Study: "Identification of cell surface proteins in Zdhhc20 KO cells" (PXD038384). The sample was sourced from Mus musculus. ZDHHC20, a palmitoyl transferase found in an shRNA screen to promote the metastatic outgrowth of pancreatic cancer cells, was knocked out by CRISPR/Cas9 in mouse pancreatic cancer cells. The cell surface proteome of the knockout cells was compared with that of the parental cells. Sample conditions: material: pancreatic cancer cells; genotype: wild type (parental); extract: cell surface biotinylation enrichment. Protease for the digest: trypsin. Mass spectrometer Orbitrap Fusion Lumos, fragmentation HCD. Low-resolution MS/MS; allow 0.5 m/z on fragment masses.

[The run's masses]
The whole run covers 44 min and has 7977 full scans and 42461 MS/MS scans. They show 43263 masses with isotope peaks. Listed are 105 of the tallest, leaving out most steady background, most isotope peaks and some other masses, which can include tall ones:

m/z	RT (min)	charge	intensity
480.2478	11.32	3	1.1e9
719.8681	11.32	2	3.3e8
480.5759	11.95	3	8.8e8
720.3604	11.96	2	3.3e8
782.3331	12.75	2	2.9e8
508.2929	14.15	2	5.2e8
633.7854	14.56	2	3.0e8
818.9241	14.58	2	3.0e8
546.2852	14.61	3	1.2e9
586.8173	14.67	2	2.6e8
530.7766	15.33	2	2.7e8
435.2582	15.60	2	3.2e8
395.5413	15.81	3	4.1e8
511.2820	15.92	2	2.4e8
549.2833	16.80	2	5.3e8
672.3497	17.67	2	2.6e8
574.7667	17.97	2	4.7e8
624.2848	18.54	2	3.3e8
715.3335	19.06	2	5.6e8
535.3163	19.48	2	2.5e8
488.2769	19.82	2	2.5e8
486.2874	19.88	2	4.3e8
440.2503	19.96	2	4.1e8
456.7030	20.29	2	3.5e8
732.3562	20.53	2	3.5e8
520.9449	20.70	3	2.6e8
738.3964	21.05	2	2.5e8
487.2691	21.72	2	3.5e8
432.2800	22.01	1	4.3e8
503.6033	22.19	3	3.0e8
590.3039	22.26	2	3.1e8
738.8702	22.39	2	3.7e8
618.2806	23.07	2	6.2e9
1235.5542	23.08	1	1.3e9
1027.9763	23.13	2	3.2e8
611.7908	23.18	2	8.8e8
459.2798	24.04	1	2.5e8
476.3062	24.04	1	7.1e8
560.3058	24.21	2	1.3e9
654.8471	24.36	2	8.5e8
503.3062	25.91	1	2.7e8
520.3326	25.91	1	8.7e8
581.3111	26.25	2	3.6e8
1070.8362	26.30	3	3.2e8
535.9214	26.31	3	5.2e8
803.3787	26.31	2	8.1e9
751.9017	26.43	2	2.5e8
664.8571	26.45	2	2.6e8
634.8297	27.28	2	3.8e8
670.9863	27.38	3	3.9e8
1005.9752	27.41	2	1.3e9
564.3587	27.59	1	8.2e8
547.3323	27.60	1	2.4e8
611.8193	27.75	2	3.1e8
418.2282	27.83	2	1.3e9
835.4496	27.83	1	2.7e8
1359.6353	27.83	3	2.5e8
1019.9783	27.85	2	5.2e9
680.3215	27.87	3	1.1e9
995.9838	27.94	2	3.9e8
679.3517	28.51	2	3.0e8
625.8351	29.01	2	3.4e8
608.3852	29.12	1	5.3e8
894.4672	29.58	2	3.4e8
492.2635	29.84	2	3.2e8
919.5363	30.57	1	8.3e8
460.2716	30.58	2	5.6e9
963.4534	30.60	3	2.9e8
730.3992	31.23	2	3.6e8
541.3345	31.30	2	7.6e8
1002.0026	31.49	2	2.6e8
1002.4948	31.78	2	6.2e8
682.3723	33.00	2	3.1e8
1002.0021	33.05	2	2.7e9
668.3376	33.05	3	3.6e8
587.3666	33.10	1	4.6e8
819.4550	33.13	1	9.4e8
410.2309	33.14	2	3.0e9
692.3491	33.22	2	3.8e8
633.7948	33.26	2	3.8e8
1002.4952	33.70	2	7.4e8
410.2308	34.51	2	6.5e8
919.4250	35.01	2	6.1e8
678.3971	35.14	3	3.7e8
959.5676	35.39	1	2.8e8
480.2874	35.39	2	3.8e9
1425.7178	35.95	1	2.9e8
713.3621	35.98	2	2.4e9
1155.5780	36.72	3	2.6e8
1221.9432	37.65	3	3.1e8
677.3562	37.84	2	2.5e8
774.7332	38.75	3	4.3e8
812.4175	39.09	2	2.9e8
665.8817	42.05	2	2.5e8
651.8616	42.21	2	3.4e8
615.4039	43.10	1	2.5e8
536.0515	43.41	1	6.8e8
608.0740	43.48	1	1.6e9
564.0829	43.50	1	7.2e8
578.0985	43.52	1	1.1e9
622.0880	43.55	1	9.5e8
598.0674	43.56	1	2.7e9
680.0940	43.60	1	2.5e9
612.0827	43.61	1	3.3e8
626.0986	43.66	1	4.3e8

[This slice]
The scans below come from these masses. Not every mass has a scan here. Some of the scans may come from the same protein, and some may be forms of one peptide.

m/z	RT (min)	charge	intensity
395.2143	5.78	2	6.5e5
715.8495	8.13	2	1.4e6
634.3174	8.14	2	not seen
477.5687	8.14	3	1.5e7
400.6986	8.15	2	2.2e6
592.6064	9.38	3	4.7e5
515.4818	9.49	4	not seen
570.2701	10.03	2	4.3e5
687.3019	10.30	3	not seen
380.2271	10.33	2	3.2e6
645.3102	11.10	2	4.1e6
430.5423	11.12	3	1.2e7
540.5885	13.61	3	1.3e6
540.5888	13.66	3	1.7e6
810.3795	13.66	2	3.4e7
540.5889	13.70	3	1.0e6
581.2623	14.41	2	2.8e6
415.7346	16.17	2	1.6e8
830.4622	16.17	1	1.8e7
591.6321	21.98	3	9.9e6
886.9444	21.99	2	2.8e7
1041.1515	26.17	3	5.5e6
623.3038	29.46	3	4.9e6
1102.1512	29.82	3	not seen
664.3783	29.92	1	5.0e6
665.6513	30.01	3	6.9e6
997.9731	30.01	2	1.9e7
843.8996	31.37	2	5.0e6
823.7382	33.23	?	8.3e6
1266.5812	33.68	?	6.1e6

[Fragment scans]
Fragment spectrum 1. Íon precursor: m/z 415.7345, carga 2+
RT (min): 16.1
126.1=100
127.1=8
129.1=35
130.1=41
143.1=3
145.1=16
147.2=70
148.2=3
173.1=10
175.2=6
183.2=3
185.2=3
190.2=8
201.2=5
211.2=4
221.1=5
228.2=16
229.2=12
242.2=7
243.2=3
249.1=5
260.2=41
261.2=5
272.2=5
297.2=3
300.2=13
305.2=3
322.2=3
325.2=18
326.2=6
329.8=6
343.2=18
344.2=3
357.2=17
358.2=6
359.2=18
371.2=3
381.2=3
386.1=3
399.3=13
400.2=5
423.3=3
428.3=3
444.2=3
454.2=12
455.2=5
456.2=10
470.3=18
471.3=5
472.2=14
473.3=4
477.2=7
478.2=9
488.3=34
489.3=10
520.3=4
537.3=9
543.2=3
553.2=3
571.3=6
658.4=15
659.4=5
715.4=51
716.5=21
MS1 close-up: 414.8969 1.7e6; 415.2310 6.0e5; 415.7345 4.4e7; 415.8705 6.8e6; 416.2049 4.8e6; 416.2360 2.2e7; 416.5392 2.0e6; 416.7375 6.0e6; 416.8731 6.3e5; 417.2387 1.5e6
Peak labels: 147.2 y1 | 260.2 y2 | 130.1 y1-NH3 | 129.1 y1-H2O | 488.3 y4 | 343.2 b4 | 359.2 y3 | 470.3 y4-H2O | 325.2 b4-H2O | 472.2 b5 | 454.2 b5-H2O | 173.1 a2 | 489.3 y4 iso1 | 242.2 y2-H2O | 571.3 b6 | 272.2 b3 | 201.2 b2 | 455.2 b5-H2O iso1 | 473.3 b5 iso1 | 553.2 b6-H2O | 183.2 b2-H2O | 444.2 a5
Proposed peptide: EAAAEVLK
ID confidence: secure
Competing matches: none
From: Serine palmitoyltransferase 2 (Sptlc2, P97363)

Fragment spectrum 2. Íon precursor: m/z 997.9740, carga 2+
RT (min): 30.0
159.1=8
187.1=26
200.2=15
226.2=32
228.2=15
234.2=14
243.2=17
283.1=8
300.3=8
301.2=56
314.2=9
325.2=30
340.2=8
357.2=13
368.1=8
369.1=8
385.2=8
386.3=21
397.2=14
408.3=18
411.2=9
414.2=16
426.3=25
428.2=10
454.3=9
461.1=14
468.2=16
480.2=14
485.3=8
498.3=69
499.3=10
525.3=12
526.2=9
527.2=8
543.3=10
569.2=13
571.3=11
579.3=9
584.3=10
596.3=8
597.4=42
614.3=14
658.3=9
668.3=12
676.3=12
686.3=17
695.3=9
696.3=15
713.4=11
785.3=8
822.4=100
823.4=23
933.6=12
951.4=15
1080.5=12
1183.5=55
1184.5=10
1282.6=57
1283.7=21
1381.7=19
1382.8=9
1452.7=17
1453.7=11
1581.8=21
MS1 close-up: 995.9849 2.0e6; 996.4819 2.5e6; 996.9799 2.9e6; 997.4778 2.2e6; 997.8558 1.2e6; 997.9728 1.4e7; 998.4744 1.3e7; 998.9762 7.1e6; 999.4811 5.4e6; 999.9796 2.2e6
Peak labels: 822.4 y7 | 498.3 y4 | 1282.6 y11 | 301.2 b3 | 1183.5 y10 | 597.4 y5 | 187.1 b2 | 823.4 y7 iso1 | 386.3 a4 | 1283.7 y11 iso1 | 1581.8 y14 | 1381.7 y12 | 1452.7 y13 | 414.2 b4 | 696.3 b7-NH3 | 951.4 y8 | 614.3 b6 | 480.2 y4-H2O | 234.2 y2 | 397.2 y3 or b4-NH3 | 933.6 y8-H2O | 525.3 b5-H2O | 1080.5 y9 | 713.4 b7 | 1453.7 y13 iso1 | 543.3 b5 | 1184.5 y10 iso1 | 499.3 y4 iso1 | 579.3 y5-H2O | 695.3 b7-H2O | 1382.8 y12 iso1 | 596.3 b6-H2O | 283.1 b3-H2O | 159.1 a2
Proposed peptide: GENLEAVVCEEPQVTYSK
ID confidence: secure
Competing matches: none
From: CD99 antigen-like protein 2 (Cd99l2, Q8BIF0)

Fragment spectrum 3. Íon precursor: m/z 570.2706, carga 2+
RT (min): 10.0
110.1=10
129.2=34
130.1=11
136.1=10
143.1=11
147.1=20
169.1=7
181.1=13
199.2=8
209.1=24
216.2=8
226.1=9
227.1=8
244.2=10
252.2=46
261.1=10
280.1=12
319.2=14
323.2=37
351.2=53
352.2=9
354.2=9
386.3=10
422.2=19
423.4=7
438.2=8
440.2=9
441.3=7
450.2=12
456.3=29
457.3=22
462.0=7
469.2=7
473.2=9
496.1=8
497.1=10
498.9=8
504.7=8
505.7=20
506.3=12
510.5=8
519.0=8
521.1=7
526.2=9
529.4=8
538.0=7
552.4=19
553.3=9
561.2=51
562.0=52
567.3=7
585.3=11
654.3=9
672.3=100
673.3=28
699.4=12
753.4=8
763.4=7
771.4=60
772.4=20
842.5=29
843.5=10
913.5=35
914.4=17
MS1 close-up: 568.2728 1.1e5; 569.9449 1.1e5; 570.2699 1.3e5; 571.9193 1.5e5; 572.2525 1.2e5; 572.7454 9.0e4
Peak labels: 672.3 y6 | 771.4 y7 | 351.2 b4-H2O | 561.2 parent-H2O++ | 913.5 y9 | 129.2 y1-H2O | 842.5 y8 | 456.3 y4 | 673.3 y6 iso1 | 209.1 b2-H2O | 147.1 y1 | 772.4 y7 iso1 | 914.4 y9 iso1 | 319.2 y3 | 280.1 b3-H2O | 585.3 y5 | 244.2 y2-H2O | 386.3 y7++ | 110.1 imm H | 843.5 y8 iso1 | 654.3 y6-H2O | 352.2 b4-H2O iso1 | 199.2 a2 | 753.4 y7-H2O | 438.2 y4-H2O | 227.1 b2 | 567.3 y5-H2O
Proposed peptide: EPAAVSEHGDK
ID confidence: secure
Competing matches: none
From: Sodium/potassium-transporting ATPase subunit alpha-1 (Atp1a1, Q8VDN2)

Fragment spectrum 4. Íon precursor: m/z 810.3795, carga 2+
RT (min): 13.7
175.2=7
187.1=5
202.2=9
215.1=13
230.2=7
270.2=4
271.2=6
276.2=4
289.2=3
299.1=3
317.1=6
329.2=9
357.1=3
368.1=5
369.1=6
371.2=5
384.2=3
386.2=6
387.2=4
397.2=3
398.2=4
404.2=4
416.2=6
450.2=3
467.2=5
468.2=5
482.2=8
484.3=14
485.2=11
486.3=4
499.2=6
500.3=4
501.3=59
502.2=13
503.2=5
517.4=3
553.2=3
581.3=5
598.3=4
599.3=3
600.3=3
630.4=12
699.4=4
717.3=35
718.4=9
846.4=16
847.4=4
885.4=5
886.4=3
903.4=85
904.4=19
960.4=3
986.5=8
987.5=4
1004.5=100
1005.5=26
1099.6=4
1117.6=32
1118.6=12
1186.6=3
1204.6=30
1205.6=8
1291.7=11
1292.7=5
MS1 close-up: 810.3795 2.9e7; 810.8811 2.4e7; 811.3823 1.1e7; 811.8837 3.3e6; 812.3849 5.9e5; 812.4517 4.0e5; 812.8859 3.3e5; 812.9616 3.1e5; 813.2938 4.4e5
Peak labels: 1004.5 y9 | 903.4 y8 | 501.3 y4 | 717.3 b7 or y6 | 1117.6 y10 | 1204.6 y11 | 1005.5 y9 iso1 | 904.4 y8 iso1 | 846.4 y7 | 484.3 y4-NH3 | 502.2 y4 iso1 | 215.1 b2 | 1118.6 y10 iso1 | 630.4 y5 | 1291.7 y12 | 329.2 b3 | 986.5 y9-H2O | 1205.6 y11 iso1 | 175.2 y1 | 386.2 y3-H2O | 416.2 b4 | 1292.7 y12 iso1 | 187.1 a2 | 398.2 b4-H2O | 598.3 b6-H2O | 276.2 y2 | 847.4 y7 iso1 | 1099.6 y10-H2O | 404.2 y3 | 1186.6 y11-H2O
Proposed peptide: VDNSSLTGESEPQTR
ID confidence: secure
Competing matches: none
From: Sodium/potassium-transporting ATPase subunit alpha-1 (Atp1a1, Q8VDN2) (or a close relative)

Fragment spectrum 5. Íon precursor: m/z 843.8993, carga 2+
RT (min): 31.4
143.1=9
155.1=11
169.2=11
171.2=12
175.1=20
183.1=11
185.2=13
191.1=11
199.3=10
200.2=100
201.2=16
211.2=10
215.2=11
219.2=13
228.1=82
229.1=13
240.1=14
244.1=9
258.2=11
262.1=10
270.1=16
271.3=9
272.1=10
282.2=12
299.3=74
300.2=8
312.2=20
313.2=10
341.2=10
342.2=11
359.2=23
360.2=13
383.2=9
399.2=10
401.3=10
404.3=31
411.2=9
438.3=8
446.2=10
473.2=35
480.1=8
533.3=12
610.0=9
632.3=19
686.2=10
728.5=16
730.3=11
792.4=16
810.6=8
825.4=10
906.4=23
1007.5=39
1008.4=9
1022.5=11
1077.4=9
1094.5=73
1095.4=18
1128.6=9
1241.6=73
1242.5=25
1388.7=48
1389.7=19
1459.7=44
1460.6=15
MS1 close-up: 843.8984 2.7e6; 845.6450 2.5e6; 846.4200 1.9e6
Peak labels: 200.2 a2 | 228.1 b2 | 299.3 b3 | 1094.5 y11 | 1241.6 y12 | 1388.7 y13 | 1459.7 y14 | 1007.5 y10 | 404.3 y4 | 1242.5 y12 iso1 | 906.4 y9 | 1389.7 y13 iso1 | 1095.4 y11 iso1 | 792.4 y8 | 1460.6 y14 iso1 | 282.2 b3-NH3 | 730.3 y14++ | 215.2 y2-NH3 | 211.2 b2-NH3 | 446.2 b4 | 1008.4 y10 iso1
Proposed peptide: NIAFFSTNCVEGTARG
ID confidence: secure
Competing matches: none
From: Sodium/potassium-transporting ATPase subunit alpha-1 (Atp1a1, Q8VDN2)

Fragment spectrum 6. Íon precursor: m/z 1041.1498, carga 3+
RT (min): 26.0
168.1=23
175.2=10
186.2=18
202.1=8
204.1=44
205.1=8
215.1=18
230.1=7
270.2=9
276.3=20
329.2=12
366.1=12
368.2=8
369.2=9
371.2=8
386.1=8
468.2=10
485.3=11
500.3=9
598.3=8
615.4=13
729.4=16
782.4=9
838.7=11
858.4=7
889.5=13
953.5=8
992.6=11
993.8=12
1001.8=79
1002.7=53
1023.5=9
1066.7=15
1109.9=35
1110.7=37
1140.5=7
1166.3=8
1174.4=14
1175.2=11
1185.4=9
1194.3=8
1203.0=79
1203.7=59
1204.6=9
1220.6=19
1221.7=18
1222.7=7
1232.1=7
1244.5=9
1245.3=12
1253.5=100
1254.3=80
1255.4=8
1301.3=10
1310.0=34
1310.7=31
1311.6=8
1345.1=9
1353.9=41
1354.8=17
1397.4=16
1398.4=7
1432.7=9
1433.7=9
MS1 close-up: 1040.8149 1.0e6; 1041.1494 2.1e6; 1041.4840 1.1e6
Against scan 4, the neutral mass is about 1501.68 Da heavier. The peaks in common include that scan's b2, b3, y1 and y2.
Peak labels: 1253.5 y22++ | 1001.8 y17++ | 1203.0 y21++ | 1353.9 y24++ | 1109.9 y19++ | 1310.0 y23++ | 276.3 y2 | 1221.7 y10 | 215.1 b2 | 729.4 y6 | 1397.4 y25++ | 1066.7 y18++ | 1174.4 y20++ | 615.4 y5 | 889.5 y15++ | 329.2 b3 | 485.3 b5-H2O | 1301.3 y23-H2O++ | 175.2 y1 | 500.3 y4-H2O | 1433.7 y12 | 1194.3 y21-H2O++ | 953.5 y16++ | 858.4 y7 | 1222.7 y10 iso1
Proposed peptide: VDNSSLTGESEPQTRSPDFTN[+0.9840]ENPLETR
ID confidence: favoured
Competing matches: VDNSSLTGESEPQ[+0.9840]TRSPDFTNENPLETR, outside chance
From: Sodium/potassium-transporting ATPase subunit alpha-1 (Atp1a1, Q8VDN2)

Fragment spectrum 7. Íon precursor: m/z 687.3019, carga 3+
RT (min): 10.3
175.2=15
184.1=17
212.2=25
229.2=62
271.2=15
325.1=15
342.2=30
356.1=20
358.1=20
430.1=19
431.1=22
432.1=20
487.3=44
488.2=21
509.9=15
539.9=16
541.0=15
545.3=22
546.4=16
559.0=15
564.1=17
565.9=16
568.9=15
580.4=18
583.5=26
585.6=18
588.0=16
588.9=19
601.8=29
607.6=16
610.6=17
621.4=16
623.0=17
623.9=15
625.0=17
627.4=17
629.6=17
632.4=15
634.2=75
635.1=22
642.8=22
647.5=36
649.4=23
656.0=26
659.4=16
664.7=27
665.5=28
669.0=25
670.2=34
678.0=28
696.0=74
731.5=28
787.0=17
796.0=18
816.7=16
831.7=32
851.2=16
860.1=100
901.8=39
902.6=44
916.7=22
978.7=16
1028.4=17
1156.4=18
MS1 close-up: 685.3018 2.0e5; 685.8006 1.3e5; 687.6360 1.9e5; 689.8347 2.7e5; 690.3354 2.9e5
Peak labels: 860.1 y16++ | 696.0 y12++ | 229.2 b2 | 487.3 y4 | 647.5 y11++ | 670.2 b7 | 831.7 y15++ | 342.2 b3 | 731.5 y13++ | 212.2 b2-NH3 | 649.4 y18+++ | 916.7 y17++ | 796.0 y14++ | 1156.4 y10 | 1028.4 y9 | 325.1 b3-NH3
Proposed peptide: NNLGAEAPHQN[+0.9840]GECHPNEK
ID confidence: favoured
Competing matches: none
From: Heat shock protein 105 kDa (Hsph1, Q61699), if the peptide is right

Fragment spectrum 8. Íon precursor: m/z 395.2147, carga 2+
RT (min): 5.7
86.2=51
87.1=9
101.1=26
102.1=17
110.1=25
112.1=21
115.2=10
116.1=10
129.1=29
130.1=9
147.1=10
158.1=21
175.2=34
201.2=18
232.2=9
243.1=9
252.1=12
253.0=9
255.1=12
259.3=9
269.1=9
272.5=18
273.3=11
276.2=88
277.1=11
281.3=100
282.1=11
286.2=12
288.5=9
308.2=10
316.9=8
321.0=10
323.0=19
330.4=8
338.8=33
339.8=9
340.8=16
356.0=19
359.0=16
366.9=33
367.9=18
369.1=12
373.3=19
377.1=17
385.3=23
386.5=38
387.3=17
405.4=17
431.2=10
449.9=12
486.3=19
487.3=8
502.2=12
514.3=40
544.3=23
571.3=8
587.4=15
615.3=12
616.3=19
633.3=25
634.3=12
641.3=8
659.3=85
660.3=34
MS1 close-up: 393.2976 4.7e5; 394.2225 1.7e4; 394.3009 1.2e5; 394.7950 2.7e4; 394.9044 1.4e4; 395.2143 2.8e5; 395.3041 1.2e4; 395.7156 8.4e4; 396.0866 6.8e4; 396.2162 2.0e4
Peak labels: 86.2 imm L/I | 386.5 parent-H2O++ | 175.2 y1 | 201.2 b2 | 502.2 y4 | 615.3 b6 | 431.2 y3
Proposed peptide: SISAQQR
ID confidence: outside chance
Competing matches: SLANQTR, outside chance

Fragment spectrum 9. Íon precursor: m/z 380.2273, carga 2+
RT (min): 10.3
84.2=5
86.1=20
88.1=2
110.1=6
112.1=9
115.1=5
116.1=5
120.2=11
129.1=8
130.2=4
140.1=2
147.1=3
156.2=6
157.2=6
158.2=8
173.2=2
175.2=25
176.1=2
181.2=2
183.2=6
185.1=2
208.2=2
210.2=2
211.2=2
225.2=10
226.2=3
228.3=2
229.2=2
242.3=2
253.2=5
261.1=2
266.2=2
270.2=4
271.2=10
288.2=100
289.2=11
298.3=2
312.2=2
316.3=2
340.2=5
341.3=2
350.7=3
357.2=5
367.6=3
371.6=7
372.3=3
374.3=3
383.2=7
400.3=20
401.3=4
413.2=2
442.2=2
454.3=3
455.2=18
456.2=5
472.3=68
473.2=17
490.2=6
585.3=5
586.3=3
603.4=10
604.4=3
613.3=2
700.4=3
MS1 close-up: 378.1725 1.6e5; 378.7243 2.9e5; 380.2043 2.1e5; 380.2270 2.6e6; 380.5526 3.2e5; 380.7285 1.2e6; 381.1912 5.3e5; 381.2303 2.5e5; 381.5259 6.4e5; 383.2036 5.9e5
Peak labels: 288.2 y2 | 472.3 b5 | 175.2 y1 | 86.1 imm L/I | 455.2 b5-NH3 | 271.2 y2-NH3 | 158.2 y1-NH3 | 585.3 b6 | 454.3 b5-H2O | 613.3 y6-H2O
Proposed peptide: KTGQGLR
ID confidence: favoured
Competing matches: none
From: Collagen alpha-4(VI) chain (Col6a4, A2AX52), if the peptide is right

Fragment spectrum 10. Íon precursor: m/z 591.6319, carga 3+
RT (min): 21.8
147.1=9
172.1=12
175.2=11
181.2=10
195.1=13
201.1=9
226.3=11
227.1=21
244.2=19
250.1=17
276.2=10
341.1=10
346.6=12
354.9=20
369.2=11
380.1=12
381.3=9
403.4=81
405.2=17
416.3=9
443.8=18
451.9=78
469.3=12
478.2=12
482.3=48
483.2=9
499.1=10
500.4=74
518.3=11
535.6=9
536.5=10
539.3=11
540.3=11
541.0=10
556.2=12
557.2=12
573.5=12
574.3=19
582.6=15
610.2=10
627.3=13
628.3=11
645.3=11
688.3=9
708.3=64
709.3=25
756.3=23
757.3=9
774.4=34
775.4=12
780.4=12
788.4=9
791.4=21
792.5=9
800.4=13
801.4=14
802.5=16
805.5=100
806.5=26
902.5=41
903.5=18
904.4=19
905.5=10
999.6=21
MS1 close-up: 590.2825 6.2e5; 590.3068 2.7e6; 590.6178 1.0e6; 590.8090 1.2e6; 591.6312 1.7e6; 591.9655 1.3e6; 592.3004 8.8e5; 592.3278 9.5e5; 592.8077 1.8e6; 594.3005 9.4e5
Peak labels: 805.5 y7 | 403.4 y7++ | 451.9 y8++ | 500.4 y9++ | 708.3 y6 | 482.3 y4 | 902.5 y8 | 774.4 b7 | 806.5 y7 iso1 | 709.3 y6 iso1 | 756.3 b7-H2O | 999.6 y9 | 354.9 y6++ | 574.3 b5 | 903.5 y8 iso1 | 627.3 b6-H2O | 556.2 b5-H2O | 775.4 b7 iso1 | 645.3 b6 | 341.1 b3-H2O | 757.3 b7-H2O iso1 | 483.2 y4 iso1
Proposed peptide: QETQSAEPPPPEPPRI
ID confidence: probable
Competing matches: none
From: CD99 antigen-like protein 2 (Cd99l2, Q8BIF0)

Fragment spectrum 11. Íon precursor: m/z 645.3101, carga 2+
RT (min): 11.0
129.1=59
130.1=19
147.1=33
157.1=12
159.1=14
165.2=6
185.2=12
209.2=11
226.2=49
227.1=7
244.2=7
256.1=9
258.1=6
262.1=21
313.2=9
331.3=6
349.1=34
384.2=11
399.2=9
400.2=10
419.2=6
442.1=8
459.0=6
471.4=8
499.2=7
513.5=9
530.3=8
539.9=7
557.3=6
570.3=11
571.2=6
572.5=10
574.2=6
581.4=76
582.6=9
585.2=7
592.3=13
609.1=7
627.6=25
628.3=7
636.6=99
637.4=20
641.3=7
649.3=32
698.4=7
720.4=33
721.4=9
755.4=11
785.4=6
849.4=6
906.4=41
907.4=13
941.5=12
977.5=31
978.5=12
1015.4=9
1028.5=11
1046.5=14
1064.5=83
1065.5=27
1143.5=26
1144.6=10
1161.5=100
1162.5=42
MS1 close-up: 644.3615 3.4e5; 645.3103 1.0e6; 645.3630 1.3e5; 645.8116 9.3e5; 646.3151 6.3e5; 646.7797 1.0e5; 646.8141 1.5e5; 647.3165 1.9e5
Peak labels: 1161.5 y12 | 636.6 parent-H2O++ | 1064.5 y11 | 581.4 y12++ | 129.1 y1-H2O | 226.2 b2 | 1162.5 y12 iso1 | 906.4 y9 | 349.1 y3 | 720.4 y7 | 147.1 y1 | 649.3 y6 | 977.5 y10 | 1065.5 y11 iso1 | 1143.5 b12 | 262.1 y2 | 1046.5 y11-H2O | 159.1 imm W | 592.3 y5 | 907.4 y9 iso1 | 978.5 y10 iso1 | 941.5 b10 | 1028.5 b11 | 209.2 b2-NH3 | 570.3 b6 | 384.2 b4 | 755.4 b9 | 572.5 b12++ or y12-H2O++ | 721.4 y7 iso1 | 313.2 b3 | 471.4 b10++ | 641.3 b7 | 244.2 y2-H2O | 698.4 b8 | 574.2 y5-H2O | 331.3 y3-H2O | 849.4 y8
Proposed peptide: KPSAGEAGGWSDK
ID confidence: secure
Competing matches: none
From: CD99 antigen-like protein 2 (Cd99l2, Q8BIF0)

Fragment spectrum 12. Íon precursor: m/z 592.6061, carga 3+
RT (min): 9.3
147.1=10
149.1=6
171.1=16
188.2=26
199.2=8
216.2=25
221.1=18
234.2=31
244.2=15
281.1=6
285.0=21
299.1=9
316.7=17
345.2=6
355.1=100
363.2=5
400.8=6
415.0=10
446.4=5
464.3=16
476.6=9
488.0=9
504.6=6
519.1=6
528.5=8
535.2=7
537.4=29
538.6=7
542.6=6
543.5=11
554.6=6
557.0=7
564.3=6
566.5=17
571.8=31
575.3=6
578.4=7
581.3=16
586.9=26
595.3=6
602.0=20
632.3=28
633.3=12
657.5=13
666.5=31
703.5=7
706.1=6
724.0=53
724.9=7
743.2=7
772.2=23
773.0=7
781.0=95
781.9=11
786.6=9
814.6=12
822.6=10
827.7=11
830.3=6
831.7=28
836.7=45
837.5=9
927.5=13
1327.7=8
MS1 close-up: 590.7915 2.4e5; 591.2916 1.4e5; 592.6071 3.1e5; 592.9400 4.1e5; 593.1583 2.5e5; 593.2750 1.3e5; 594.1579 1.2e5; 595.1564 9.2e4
Peak labels: 781.0 y14++ | 724.0 y13++ | 666.5 y12++ | 234.2 y2 | 537.4 b9++ or y10++ | 831.7 y15++ | 632.3 y6 | 188.2 a2 | 586.9 parent-H2O+++ | 216.2 b2 | 772.2 b14++ or y14-H2O++ | 602.0 y11++ | 316.7 y6++ | 464.3 y4 | 633.3 y6 iso1 | 822.6 y15-H2O++ | 147.1 y1 | 488.0 y9++ | 199.2 b2-NH3 | 535.2 y5 | 400.8 y8-H2O++ | 345.2 y3-H2O | 363.2 y3 | 446.4 y4-H2O
Proposed peptide: NTNDEEVRDAPATESK
ID confidence: secure
Competing matches: none
From: Secretory phospholipase A2 receptor (Pla2r1, Q62028)

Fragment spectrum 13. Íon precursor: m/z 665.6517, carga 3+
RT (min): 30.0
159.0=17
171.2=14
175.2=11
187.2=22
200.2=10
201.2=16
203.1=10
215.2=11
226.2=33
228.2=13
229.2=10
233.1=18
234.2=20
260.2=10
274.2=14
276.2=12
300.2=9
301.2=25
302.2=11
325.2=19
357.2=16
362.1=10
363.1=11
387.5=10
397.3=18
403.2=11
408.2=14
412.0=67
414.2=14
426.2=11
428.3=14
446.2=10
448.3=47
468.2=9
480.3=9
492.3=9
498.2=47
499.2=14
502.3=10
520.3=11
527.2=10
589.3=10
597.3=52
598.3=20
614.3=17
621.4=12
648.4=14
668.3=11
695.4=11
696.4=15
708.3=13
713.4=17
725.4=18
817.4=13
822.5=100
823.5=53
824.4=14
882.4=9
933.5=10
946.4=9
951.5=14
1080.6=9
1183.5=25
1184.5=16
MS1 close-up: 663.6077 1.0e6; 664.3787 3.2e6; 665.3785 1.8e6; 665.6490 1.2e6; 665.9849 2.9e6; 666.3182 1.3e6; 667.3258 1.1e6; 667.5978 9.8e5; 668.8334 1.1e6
The same neutral mass as scan 2, at another charge and at about the same time. Shared peaks include that scan's b7, y2, y4, y5, y7, y8, y9 and y10.
Peak labels: 822.5 y7 | 412.0 y7++ | 823.5 y7 iso1 | 597.3 y5 | 498.2 y4 | 301.2 b3 | 1183.5 y10 | 187.2 b2 | 234.2 y2 | 598.3 y5 iso1 | 397.3 y3 | 725.4 y6 | 614.3 b6 | 159.0 a2 | 713.4 b7 | 1184.5 y10 iso1 | 696.4 b7-NH3 | 414.2 b4 | 499.2 y4 iso1 | 951.5 y8 | 708.3 y6-NH3 | 695.4 b7-H2O | 933.5 y8-H2O | 480.3 y4-H2O | 1080.6 y9
Proposed peptide: GENLEAVVCEEPQVTYSK
ID confidence: secure
Competing matches: none
From: CD99 antigen-like protein 2 (Cd99l2, Q8BIF0)

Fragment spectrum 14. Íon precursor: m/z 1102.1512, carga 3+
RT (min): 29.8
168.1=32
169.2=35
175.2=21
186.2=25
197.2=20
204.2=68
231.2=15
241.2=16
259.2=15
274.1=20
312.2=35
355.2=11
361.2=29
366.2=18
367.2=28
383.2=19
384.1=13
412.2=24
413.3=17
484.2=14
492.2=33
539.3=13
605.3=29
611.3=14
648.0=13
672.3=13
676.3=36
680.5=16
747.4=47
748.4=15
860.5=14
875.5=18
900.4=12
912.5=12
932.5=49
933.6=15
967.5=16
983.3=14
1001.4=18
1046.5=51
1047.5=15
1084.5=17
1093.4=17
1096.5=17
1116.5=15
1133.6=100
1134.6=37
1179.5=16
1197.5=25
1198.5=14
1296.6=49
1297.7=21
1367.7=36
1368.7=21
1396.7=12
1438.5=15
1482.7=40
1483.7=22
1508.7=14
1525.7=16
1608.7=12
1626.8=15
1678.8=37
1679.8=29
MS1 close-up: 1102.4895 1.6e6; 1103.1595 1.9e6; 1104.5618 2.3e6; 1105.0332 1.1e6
Peak labels: 1133.6 y11 | 1046.5 y10 | 1296.6 y12 | 932.5 y9 | 747.4 y7 | 1482.7 y14 | 1678.8 y16 | 1134.6 y11 iso1 | 676.3 y6 | 1367.7 y13 | 492.2 y4 | 361.2 y3 | 1679.8 y16 iso1 | 605.3 y5 | 412.2 b4-H2O | 1483.7 y14 iso1 | 175.2 y1 | 1368.7 y13 iso1 | 1297.7 y12 iso1 | 875.5 y8 | 1096.5 parent-H2O+++ | 1179.5 b12-NH3 | 1525.7 b15 | 259.2 b2 | 1116.5 y11-NH3 | 231.2 a2 | 933.6 y9 iso1 | 748.4 y7 iso1 | 1438.5 y28++ | 1626.8 b16 | 1047.5 y10 iso1 | 1396.7 b14
Proposed peptide: EEGNPVASMGHSEAETPVDAYSNGQAALMGER
ID confidence: secure
Competing matches: none
From: Sodium/myo-inositol cotransporter (Slc5a3, Q9JKZ2)

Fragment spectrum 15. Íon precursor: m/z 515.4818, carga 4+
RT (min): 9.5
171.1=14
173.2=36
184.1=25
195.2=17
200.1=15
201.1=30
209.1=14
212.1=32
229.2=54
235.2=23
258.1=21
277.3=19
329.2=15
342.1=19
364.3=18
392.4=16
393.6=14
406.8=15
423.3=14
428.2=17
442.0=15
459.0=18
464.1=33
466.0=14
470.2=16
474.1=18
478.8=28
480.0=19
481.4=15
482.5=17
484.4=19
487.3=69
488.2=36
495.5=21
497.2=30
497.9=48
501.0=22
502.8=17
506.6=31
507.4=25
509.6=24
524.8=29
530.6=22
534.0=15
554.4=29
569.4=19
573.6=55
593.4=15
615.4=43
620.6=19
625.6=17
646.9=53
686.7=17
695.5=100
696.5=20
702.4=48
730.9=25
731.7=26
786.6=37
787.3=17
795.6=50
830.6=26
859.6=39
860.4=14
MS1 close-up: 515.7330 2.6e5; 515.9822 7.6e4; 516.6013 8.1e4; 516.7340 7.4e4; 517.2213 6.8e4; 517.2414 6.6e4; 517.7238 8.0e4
Peak labels: 695.5 y12++ | 487.3 y4 | 573.6 b11++ or y16+++ | 229.2 b2 | 646.9 y11++ | 795.6 y14++ | 859.6 y16++ | 464.1 y12+++ | 201.1 a2 | 730.9 y13++ | 258.1 y2-H2O | 342.1 b3 | 364.3 y6++ | 470.2 b5
Proposed peptide: NNLGAEAPHQNGECHPNEK
ID confidence: secure
Competing matches: none
From: Heat shock protein 105 kDa (Hsph1, Q61699)

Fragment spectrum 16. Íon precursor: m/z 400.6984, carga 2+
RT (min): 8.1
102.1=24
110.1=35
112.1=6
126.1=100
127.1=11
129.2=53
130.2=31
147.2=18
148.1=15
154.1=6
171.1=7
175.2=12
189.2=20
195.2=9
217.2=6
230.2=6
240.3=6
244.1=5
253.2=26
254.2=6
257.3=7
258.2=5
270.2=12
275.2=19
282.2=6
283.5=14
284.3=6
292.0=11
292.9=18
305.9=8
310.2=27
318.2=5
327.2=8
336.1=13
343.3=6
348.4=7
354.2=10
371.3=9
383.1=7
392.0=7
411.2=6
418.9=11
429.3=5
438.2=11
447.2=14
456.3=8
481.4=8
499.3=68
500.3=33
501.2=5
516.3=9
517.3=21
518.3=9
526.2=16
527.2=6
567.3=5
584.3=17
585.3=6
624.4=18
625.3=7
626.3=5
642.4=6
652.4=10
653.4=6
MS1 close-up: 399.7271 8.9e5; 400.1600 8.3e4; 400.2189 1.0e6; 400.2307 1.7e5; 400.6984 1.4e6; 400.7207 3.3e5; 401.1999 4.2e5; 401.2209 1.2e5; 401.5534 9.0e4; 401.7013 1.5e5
Peak labels: 110.1 imm H | 189.2 a2 | 275.2 y2 | 147.2 y1 | 292.9 y5++ | 584.3 y5 | 526.2 b5 | 447.2 y4 | 336.1 b3-H2O | 354.2 b3 | 383.1 a4 | 257.3 y2-H2O | 527.2 b5 iso1 | 411.2 b4 | 217.2 b2 | 585.3 y5 iso1 | 429.3 y4-H2O | 567.3 y5-NH3
Proposed peptide: SEHGDKK
ID confidence: probable
Competing matches: none
From: Sodium/potassium-transporting ATPase subunit alpha-1 (Atp1a1, Q8VDN2)

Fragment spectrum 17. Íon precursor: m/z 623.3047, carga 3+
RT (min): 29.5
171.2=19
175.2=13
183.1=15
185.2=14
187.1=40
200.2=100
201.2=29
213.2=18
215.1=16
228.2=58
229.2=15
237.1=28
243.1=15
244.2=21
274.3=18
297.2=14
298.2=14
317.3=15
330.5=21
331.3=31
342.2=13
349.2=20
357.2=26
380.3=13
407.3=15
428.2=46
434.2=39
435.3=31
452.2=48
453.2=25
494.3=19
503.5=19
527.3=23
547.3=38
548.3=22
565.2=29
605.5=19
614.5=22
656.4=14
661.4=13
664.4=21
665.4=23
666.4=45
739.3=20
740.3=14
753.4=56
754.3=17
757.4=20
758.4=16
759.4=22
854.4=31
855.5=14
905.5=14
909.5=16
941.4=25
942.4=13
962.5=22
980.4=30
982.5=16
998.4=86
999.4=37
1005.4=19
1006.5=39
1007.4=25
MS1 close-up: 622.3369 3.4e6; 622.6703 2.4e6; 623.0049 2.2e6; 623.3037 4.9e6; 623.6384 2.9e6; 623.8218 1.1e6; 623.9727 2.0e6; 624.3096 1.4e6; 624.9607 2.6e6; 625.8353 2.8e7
Peak labels: 200.2 a2 | 998.4 y10 | 228.2 b2 | 753.4 y7 | 452.2 y4 | 428.2 b4 | 666.4 y6 | 434.2 y4-H2O | 547.3 y5-H2O or y11-H2O++ | 999.4 y10 iso1 | 854.4 y8 | 565.2 y5 | 357.2 b3 | 941.4 y9 | 527.3 b5 | 757.4 b7 | 349.2 y3 | 754.3 y7 iso1 | 909.5 b9-H2O | 855.5 y8 iso1 | 656.4 b6 | 942.4 y9 iso1 | 175.2 y3++
Proposed peptide: NLEAVETLGSTSTICSDK
ID confidence: secure
Competing matches: none
From: Sodium/potassium-transporting ATPase subunit alpha-1 (Atp1a1, Q8VDN2) (or a close relative)

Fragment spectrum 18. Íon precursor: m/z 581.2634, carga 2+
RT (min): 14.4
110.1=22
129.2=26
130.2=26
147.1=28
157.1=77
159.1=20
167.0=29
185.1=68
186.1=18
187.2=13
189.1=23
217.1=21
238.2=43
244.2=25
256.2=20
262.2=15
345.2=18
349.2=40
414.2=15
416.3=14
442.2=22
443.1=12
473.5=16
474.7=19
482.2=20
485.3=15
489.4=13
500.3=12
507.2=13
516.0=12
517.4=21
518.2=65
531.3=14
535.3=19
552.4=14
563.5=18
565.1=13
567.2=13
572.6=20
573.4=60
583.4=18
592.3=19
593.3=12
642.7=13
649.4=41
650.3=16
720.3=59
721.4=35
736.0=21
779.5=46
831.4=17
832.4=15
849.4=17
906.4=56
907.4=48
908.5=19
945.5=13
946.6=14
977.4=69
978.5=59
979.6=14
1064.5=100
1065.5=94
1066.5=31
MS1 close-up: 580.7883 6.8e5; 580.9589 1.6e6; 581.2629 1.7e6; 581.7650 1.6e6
Compared with scan 11, the neutral mass is about 128.09 Da lighter. The peaks in common include that scan's y3, y5, y6, y7, y8, y9, y10 and y11. Shifted by that mass: that scan's b3 to 185.1 (b2 here), b4 to 256.2 (b3 here), b6 to 442.2 (b5 here).
Peak labels: 1064.5 y11 | 157.1 a2 | 977.4 y10 | 185.1 b2 | 518.2 y4-NH3 | 720.3 y7 | 906.4 y9 | 238.2 b3-H2O | 649.4 y6 | 349.2 y3 | 721.4 y7 iso1 | 167.0 b2-H2O | 147.1 y1 | 129.2 y1-H2O | 442.2 b5 | 572.6 parent-H2O++ | 159.1 imm W | 256.2 b3 | 592.3 y5 | 535.3 y4 | 849.4 y8 | 831.4 y8-H2O | 650.3 y6 iso1 | 262.2 y2 | 414.2 a5 | 485.3 a6 | 552.4 b7-H2O | 489.4 y10++
Proposed peptide: PSAGEAGGWSDK
ID confidence: secure
Competing matches: none
From: CD99 antigen-like protein 2 (Cd99l2, Q8BIF0)

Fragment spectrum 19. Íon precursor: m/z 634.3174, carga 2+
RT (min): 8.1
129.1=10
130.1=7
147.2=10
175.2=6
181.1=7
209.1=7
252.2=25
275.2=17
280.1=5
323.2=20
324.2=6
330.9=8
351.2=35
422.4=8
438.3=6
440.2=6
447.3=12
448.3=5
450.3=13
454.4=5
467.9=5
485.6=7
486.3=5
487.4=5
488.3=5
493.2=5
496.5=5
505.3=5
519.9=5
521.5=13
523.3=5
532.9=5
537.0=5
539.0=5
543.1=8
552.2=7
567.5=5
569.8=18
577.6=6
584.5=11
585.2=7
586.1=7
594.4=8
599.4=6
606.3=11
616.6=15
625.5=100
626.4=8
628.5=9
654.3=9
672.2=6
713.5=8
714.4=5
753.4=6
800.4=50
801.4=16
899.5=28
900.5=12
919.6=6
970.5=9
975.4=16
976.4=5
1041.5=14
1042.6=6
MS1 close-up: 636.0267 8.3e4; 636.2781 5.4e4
Relative to scan 3, this peptide measures about 128.09 Da heavier. Recurring here: scan 3's y1. Moved by the same mass: that scan's y3 to 447.3 (y4 here), y4 to 584.5 (y5 here), y5 to 713.5 (y6 here), y6 to 800.4 (y7 here), y7 to 899.5 (y8 here).
Peak labels: 625.5 parent-H2O++ | 800.4 y7 | 351.2 b4-H2O | 899.5 y8 | 569.8 y11++ | 275.2 y2 | 801.4 y7 iso1 | 975.4 b10-H2O | 1041.5 y10 | 450.3 b5-H2O | 521.5 y10++ | 900.5 y8 iso1 | 447.3 y4 | 584.5 y5 | 147.2 y1 | 129.1 y1-H2O | 970.5 y9 | 713.5 y6 | 209.1 b2-H2O | 1042.6 y10 iso1 | 976.4 b10-H2O iso1 | 280.1 b3-H2O | 714.4 y6 iso1
Proposed peptide: EPAAVSEHGDKK
ID confidence: secure
Competing matches: none
From: Sodium/potassium-transporting ATPase subunit alpha-1 (Atp1a1, Q8VDN2)

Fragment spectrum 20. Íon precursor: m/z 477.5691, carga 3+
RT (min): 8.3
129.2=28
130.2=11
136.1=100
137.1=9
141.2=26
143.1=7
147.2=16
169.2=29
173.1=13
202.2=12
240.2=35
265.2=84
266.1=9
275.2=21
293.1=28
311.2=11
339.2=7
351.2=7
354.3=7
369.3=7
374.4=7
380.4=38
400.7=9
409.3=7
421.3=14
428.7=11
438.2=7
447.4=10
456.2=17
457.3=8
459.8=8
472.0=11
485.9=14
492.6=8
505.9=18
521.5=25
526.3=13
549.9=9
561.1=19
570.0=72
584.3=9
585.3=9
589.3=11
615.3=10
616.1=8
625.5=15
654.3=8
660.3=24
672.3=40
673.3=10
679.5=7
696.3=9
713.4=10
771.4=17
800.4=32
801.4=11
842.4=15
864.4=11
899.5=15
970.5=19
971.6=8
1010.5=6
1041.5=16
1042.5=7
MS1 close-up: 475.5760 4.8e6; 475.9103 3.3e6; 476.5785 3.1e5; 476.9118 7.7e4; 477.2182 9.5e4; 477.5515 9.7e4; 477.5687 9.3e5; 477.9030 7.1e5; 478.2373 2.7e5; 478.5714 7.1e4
Relative to scan 19, this peptide measures about 163.07 Da heavier. Recurring here: that scan's y2, y4, y5, y6, y7, y8, y9 and y11++.
Peak labels: 136.1 imm Y | 265.2 a2 | 570.0 y11++ | 380.4 y11+++ | 800.4 y7 | 293.1 b2 | 521.5 y10++ or b10++ | 275.2 y2 | 970.5 y9 | 147.2 y1 | 1041.5 y10 or b10 | 625.5 y12-H2O++ | 899.5 y8 | 485.9 y9++ | 801.4 y7 iso1 | 447.4 y4 | 713.4 y6 | 584.3 y5 | 696.3 y6-NH3 | 400.7 y7++ | 971.6 y9 iso1
Proposed peptide: YEPAAVSEHGDKK
ID confidence: secure
Competing matches: none
From: Sodium/potassium-transporting ATPase subunit alpha-1 (Atp1a1, Q8VDN2)

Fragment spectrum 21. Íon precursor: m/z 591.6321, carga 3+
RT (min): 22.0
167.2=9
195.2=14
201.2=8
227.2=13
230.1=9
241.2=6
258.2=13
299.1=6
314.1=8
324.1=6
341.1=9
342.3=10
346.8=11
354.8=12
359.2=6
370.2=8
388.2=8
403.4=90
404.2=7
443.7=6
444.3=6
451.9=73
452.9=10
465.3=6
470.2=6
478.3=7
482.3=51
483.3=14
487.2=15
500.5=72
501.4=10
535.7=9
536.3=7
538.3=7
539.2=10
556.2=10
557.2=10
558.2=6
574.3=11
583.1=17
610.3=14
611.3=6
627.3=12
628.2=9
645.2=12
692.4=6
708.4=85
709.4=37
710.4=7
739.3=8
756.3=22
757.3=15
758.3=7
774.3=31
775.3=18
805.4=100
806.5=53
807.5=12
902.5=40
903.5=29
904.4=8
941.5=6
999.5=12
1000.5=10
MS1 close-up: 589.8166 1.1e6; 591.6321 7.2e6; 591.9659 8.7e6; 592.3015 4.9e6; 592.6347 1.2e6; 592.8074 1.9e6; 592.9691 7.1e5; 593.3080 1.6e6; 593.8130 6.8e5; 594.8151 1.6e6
Same precursor as scan 10 and at about the same time. Recurring here: scan 10's y6, y6++, y7, y7++, y8, y8++, y9 and y9++.
Peak labels: 805.4 y7 | 403.4 y7++ | 708.4 y6 | 451.9 y8++ | 500.5 y9++ | 806.5 y7 iso1 | 482.3 y4 | 902.5 y8 | 709.4 y6 iso1 | 774.3 b7 | 903.5 y8 iso1 | 756.3 b7-H2O | 775.3 b7 iso1 | 487.2 b4 | 483.3 y4 iso1 | 258.2 b2 | 627.3 b6-H2O | 645.2 b6 | 354.8 y6++ | 999.5 y9 | 574.3 b5 | 557.2 b5-NH3 | 556.2 b5-H2O | 230.1 a2 | 341.1 b3-H2O | 241.2 b2-NH3 | 359.2 b3 | 465.3 y4-NH3 | 470.2 b4-NH3
Proposed peptide: QETQSAEPPPPEPPRI
ID confidence: secure
Competing matches: none
From: CD99 antigen-like protein 2 (Cd99l2, Q8BIF0)

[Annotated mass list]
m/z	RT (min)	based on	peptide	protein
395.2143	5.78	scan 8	SISAQQR (only a guess)	-
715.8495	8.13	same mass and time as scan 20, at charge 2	YEPAAVSEHGDKK	Atp1a1
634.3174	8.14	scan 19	EPAAVSEHGDKK	Atp1a1
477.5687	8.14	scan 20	YEPAAVSEHGDKK	Atp1a1
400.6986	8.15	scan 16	SEHGDKK	Atp1a1
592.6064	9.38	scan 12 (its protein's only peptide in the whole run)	NTNDEEVRDAPATESK	Pla2r1 (rests on one peptide)
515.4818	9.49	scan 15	NNLGAEAPHQNGECHPNEK	Hsph1
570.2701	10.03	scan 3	EPAAVSEHGDK	Atp1a1
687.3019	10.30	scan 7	NNLGAEAPHQN[+0.9840]GECHPNEK (uncertain)	Hsph1, if the peptide is right
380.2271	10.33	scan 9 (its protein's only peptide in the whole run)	KTGQGLR (uncertain)	Col6a4, if the peptide is right (rests on one peptide)
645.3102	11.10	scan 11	KPSAGEAGGWSDK	Cd99l2
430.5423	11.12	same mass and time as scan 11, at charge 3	KPSAGEAGGWSDK	Cd99l2
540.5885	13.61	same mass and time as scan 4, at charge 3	VDNSSLTGESEPQTR	Atp1a1 (or a close relative)
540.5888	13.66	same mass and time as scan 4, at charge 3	VDNSSLTGESEPQTR	Atp1a1 (or a close relative)
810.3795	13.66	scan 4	VDNSSLTGESEPQTR	Atp1a1 (or a close relative)
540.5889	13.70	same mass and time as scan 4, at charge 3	VDNSSLTGESEPQTR	Atp1a1 (or a close relative)
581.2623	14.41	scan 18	PSAGEAGGWSDK	Cd99l2
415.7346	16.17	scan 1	EAAAEVLK	Sptlc2
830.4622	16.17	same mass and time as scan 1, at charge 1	EAAAEVLK	Sptlc2
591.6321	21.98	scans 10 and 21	QETQSAEPPPPEPPRI	Cd99l2
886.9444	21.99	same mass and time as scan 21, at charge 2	QETQSAEPPPPEPPRI	Cd99l2
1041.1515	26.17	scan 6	VDNSSLTGESEPQTRSPDFTN[+0.9840]ENPLETR (site uncertain)	Atp1a1
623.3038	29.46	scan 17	NLEAVETLGSTSTICSDK	Atp1a1 (or a close relative)
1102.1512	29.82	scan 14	EEGNPVASMGHSEAETPVDAYSNGQAALMGER	Slc5a3
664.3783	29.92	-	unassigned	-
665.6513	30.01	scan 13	GENLEAVVCEEPQVTYSK	Cd99l2
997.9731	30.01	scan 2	GENLEAVVCEEPQVTYSK	Cd99l2
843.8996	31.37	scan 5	NIAFFSTNCVEGTARG	Atp1a1
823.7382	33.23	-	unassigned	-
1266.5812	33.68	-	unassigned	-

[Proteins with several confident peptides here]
- Scans 2, 10, 11, 13, 18 and 21: 4 peptides of CD99 antigen-like protein 2 (Cd99l2, Q8BIF0). These scans cover residues 112-124 and 204-237 of its 237 residues.
- Scans 3, 4, 5, 6, 16, 17, 19 and 20: 8 peptides of Sodium/potassium-transporting ATPase subunit alpha-1 (Atp1a1, Q8VDN2). These scans cover residues 10-22, 213-256 and 360-377 of its 1023 residues. 2 of the peptides could also come from a close relative.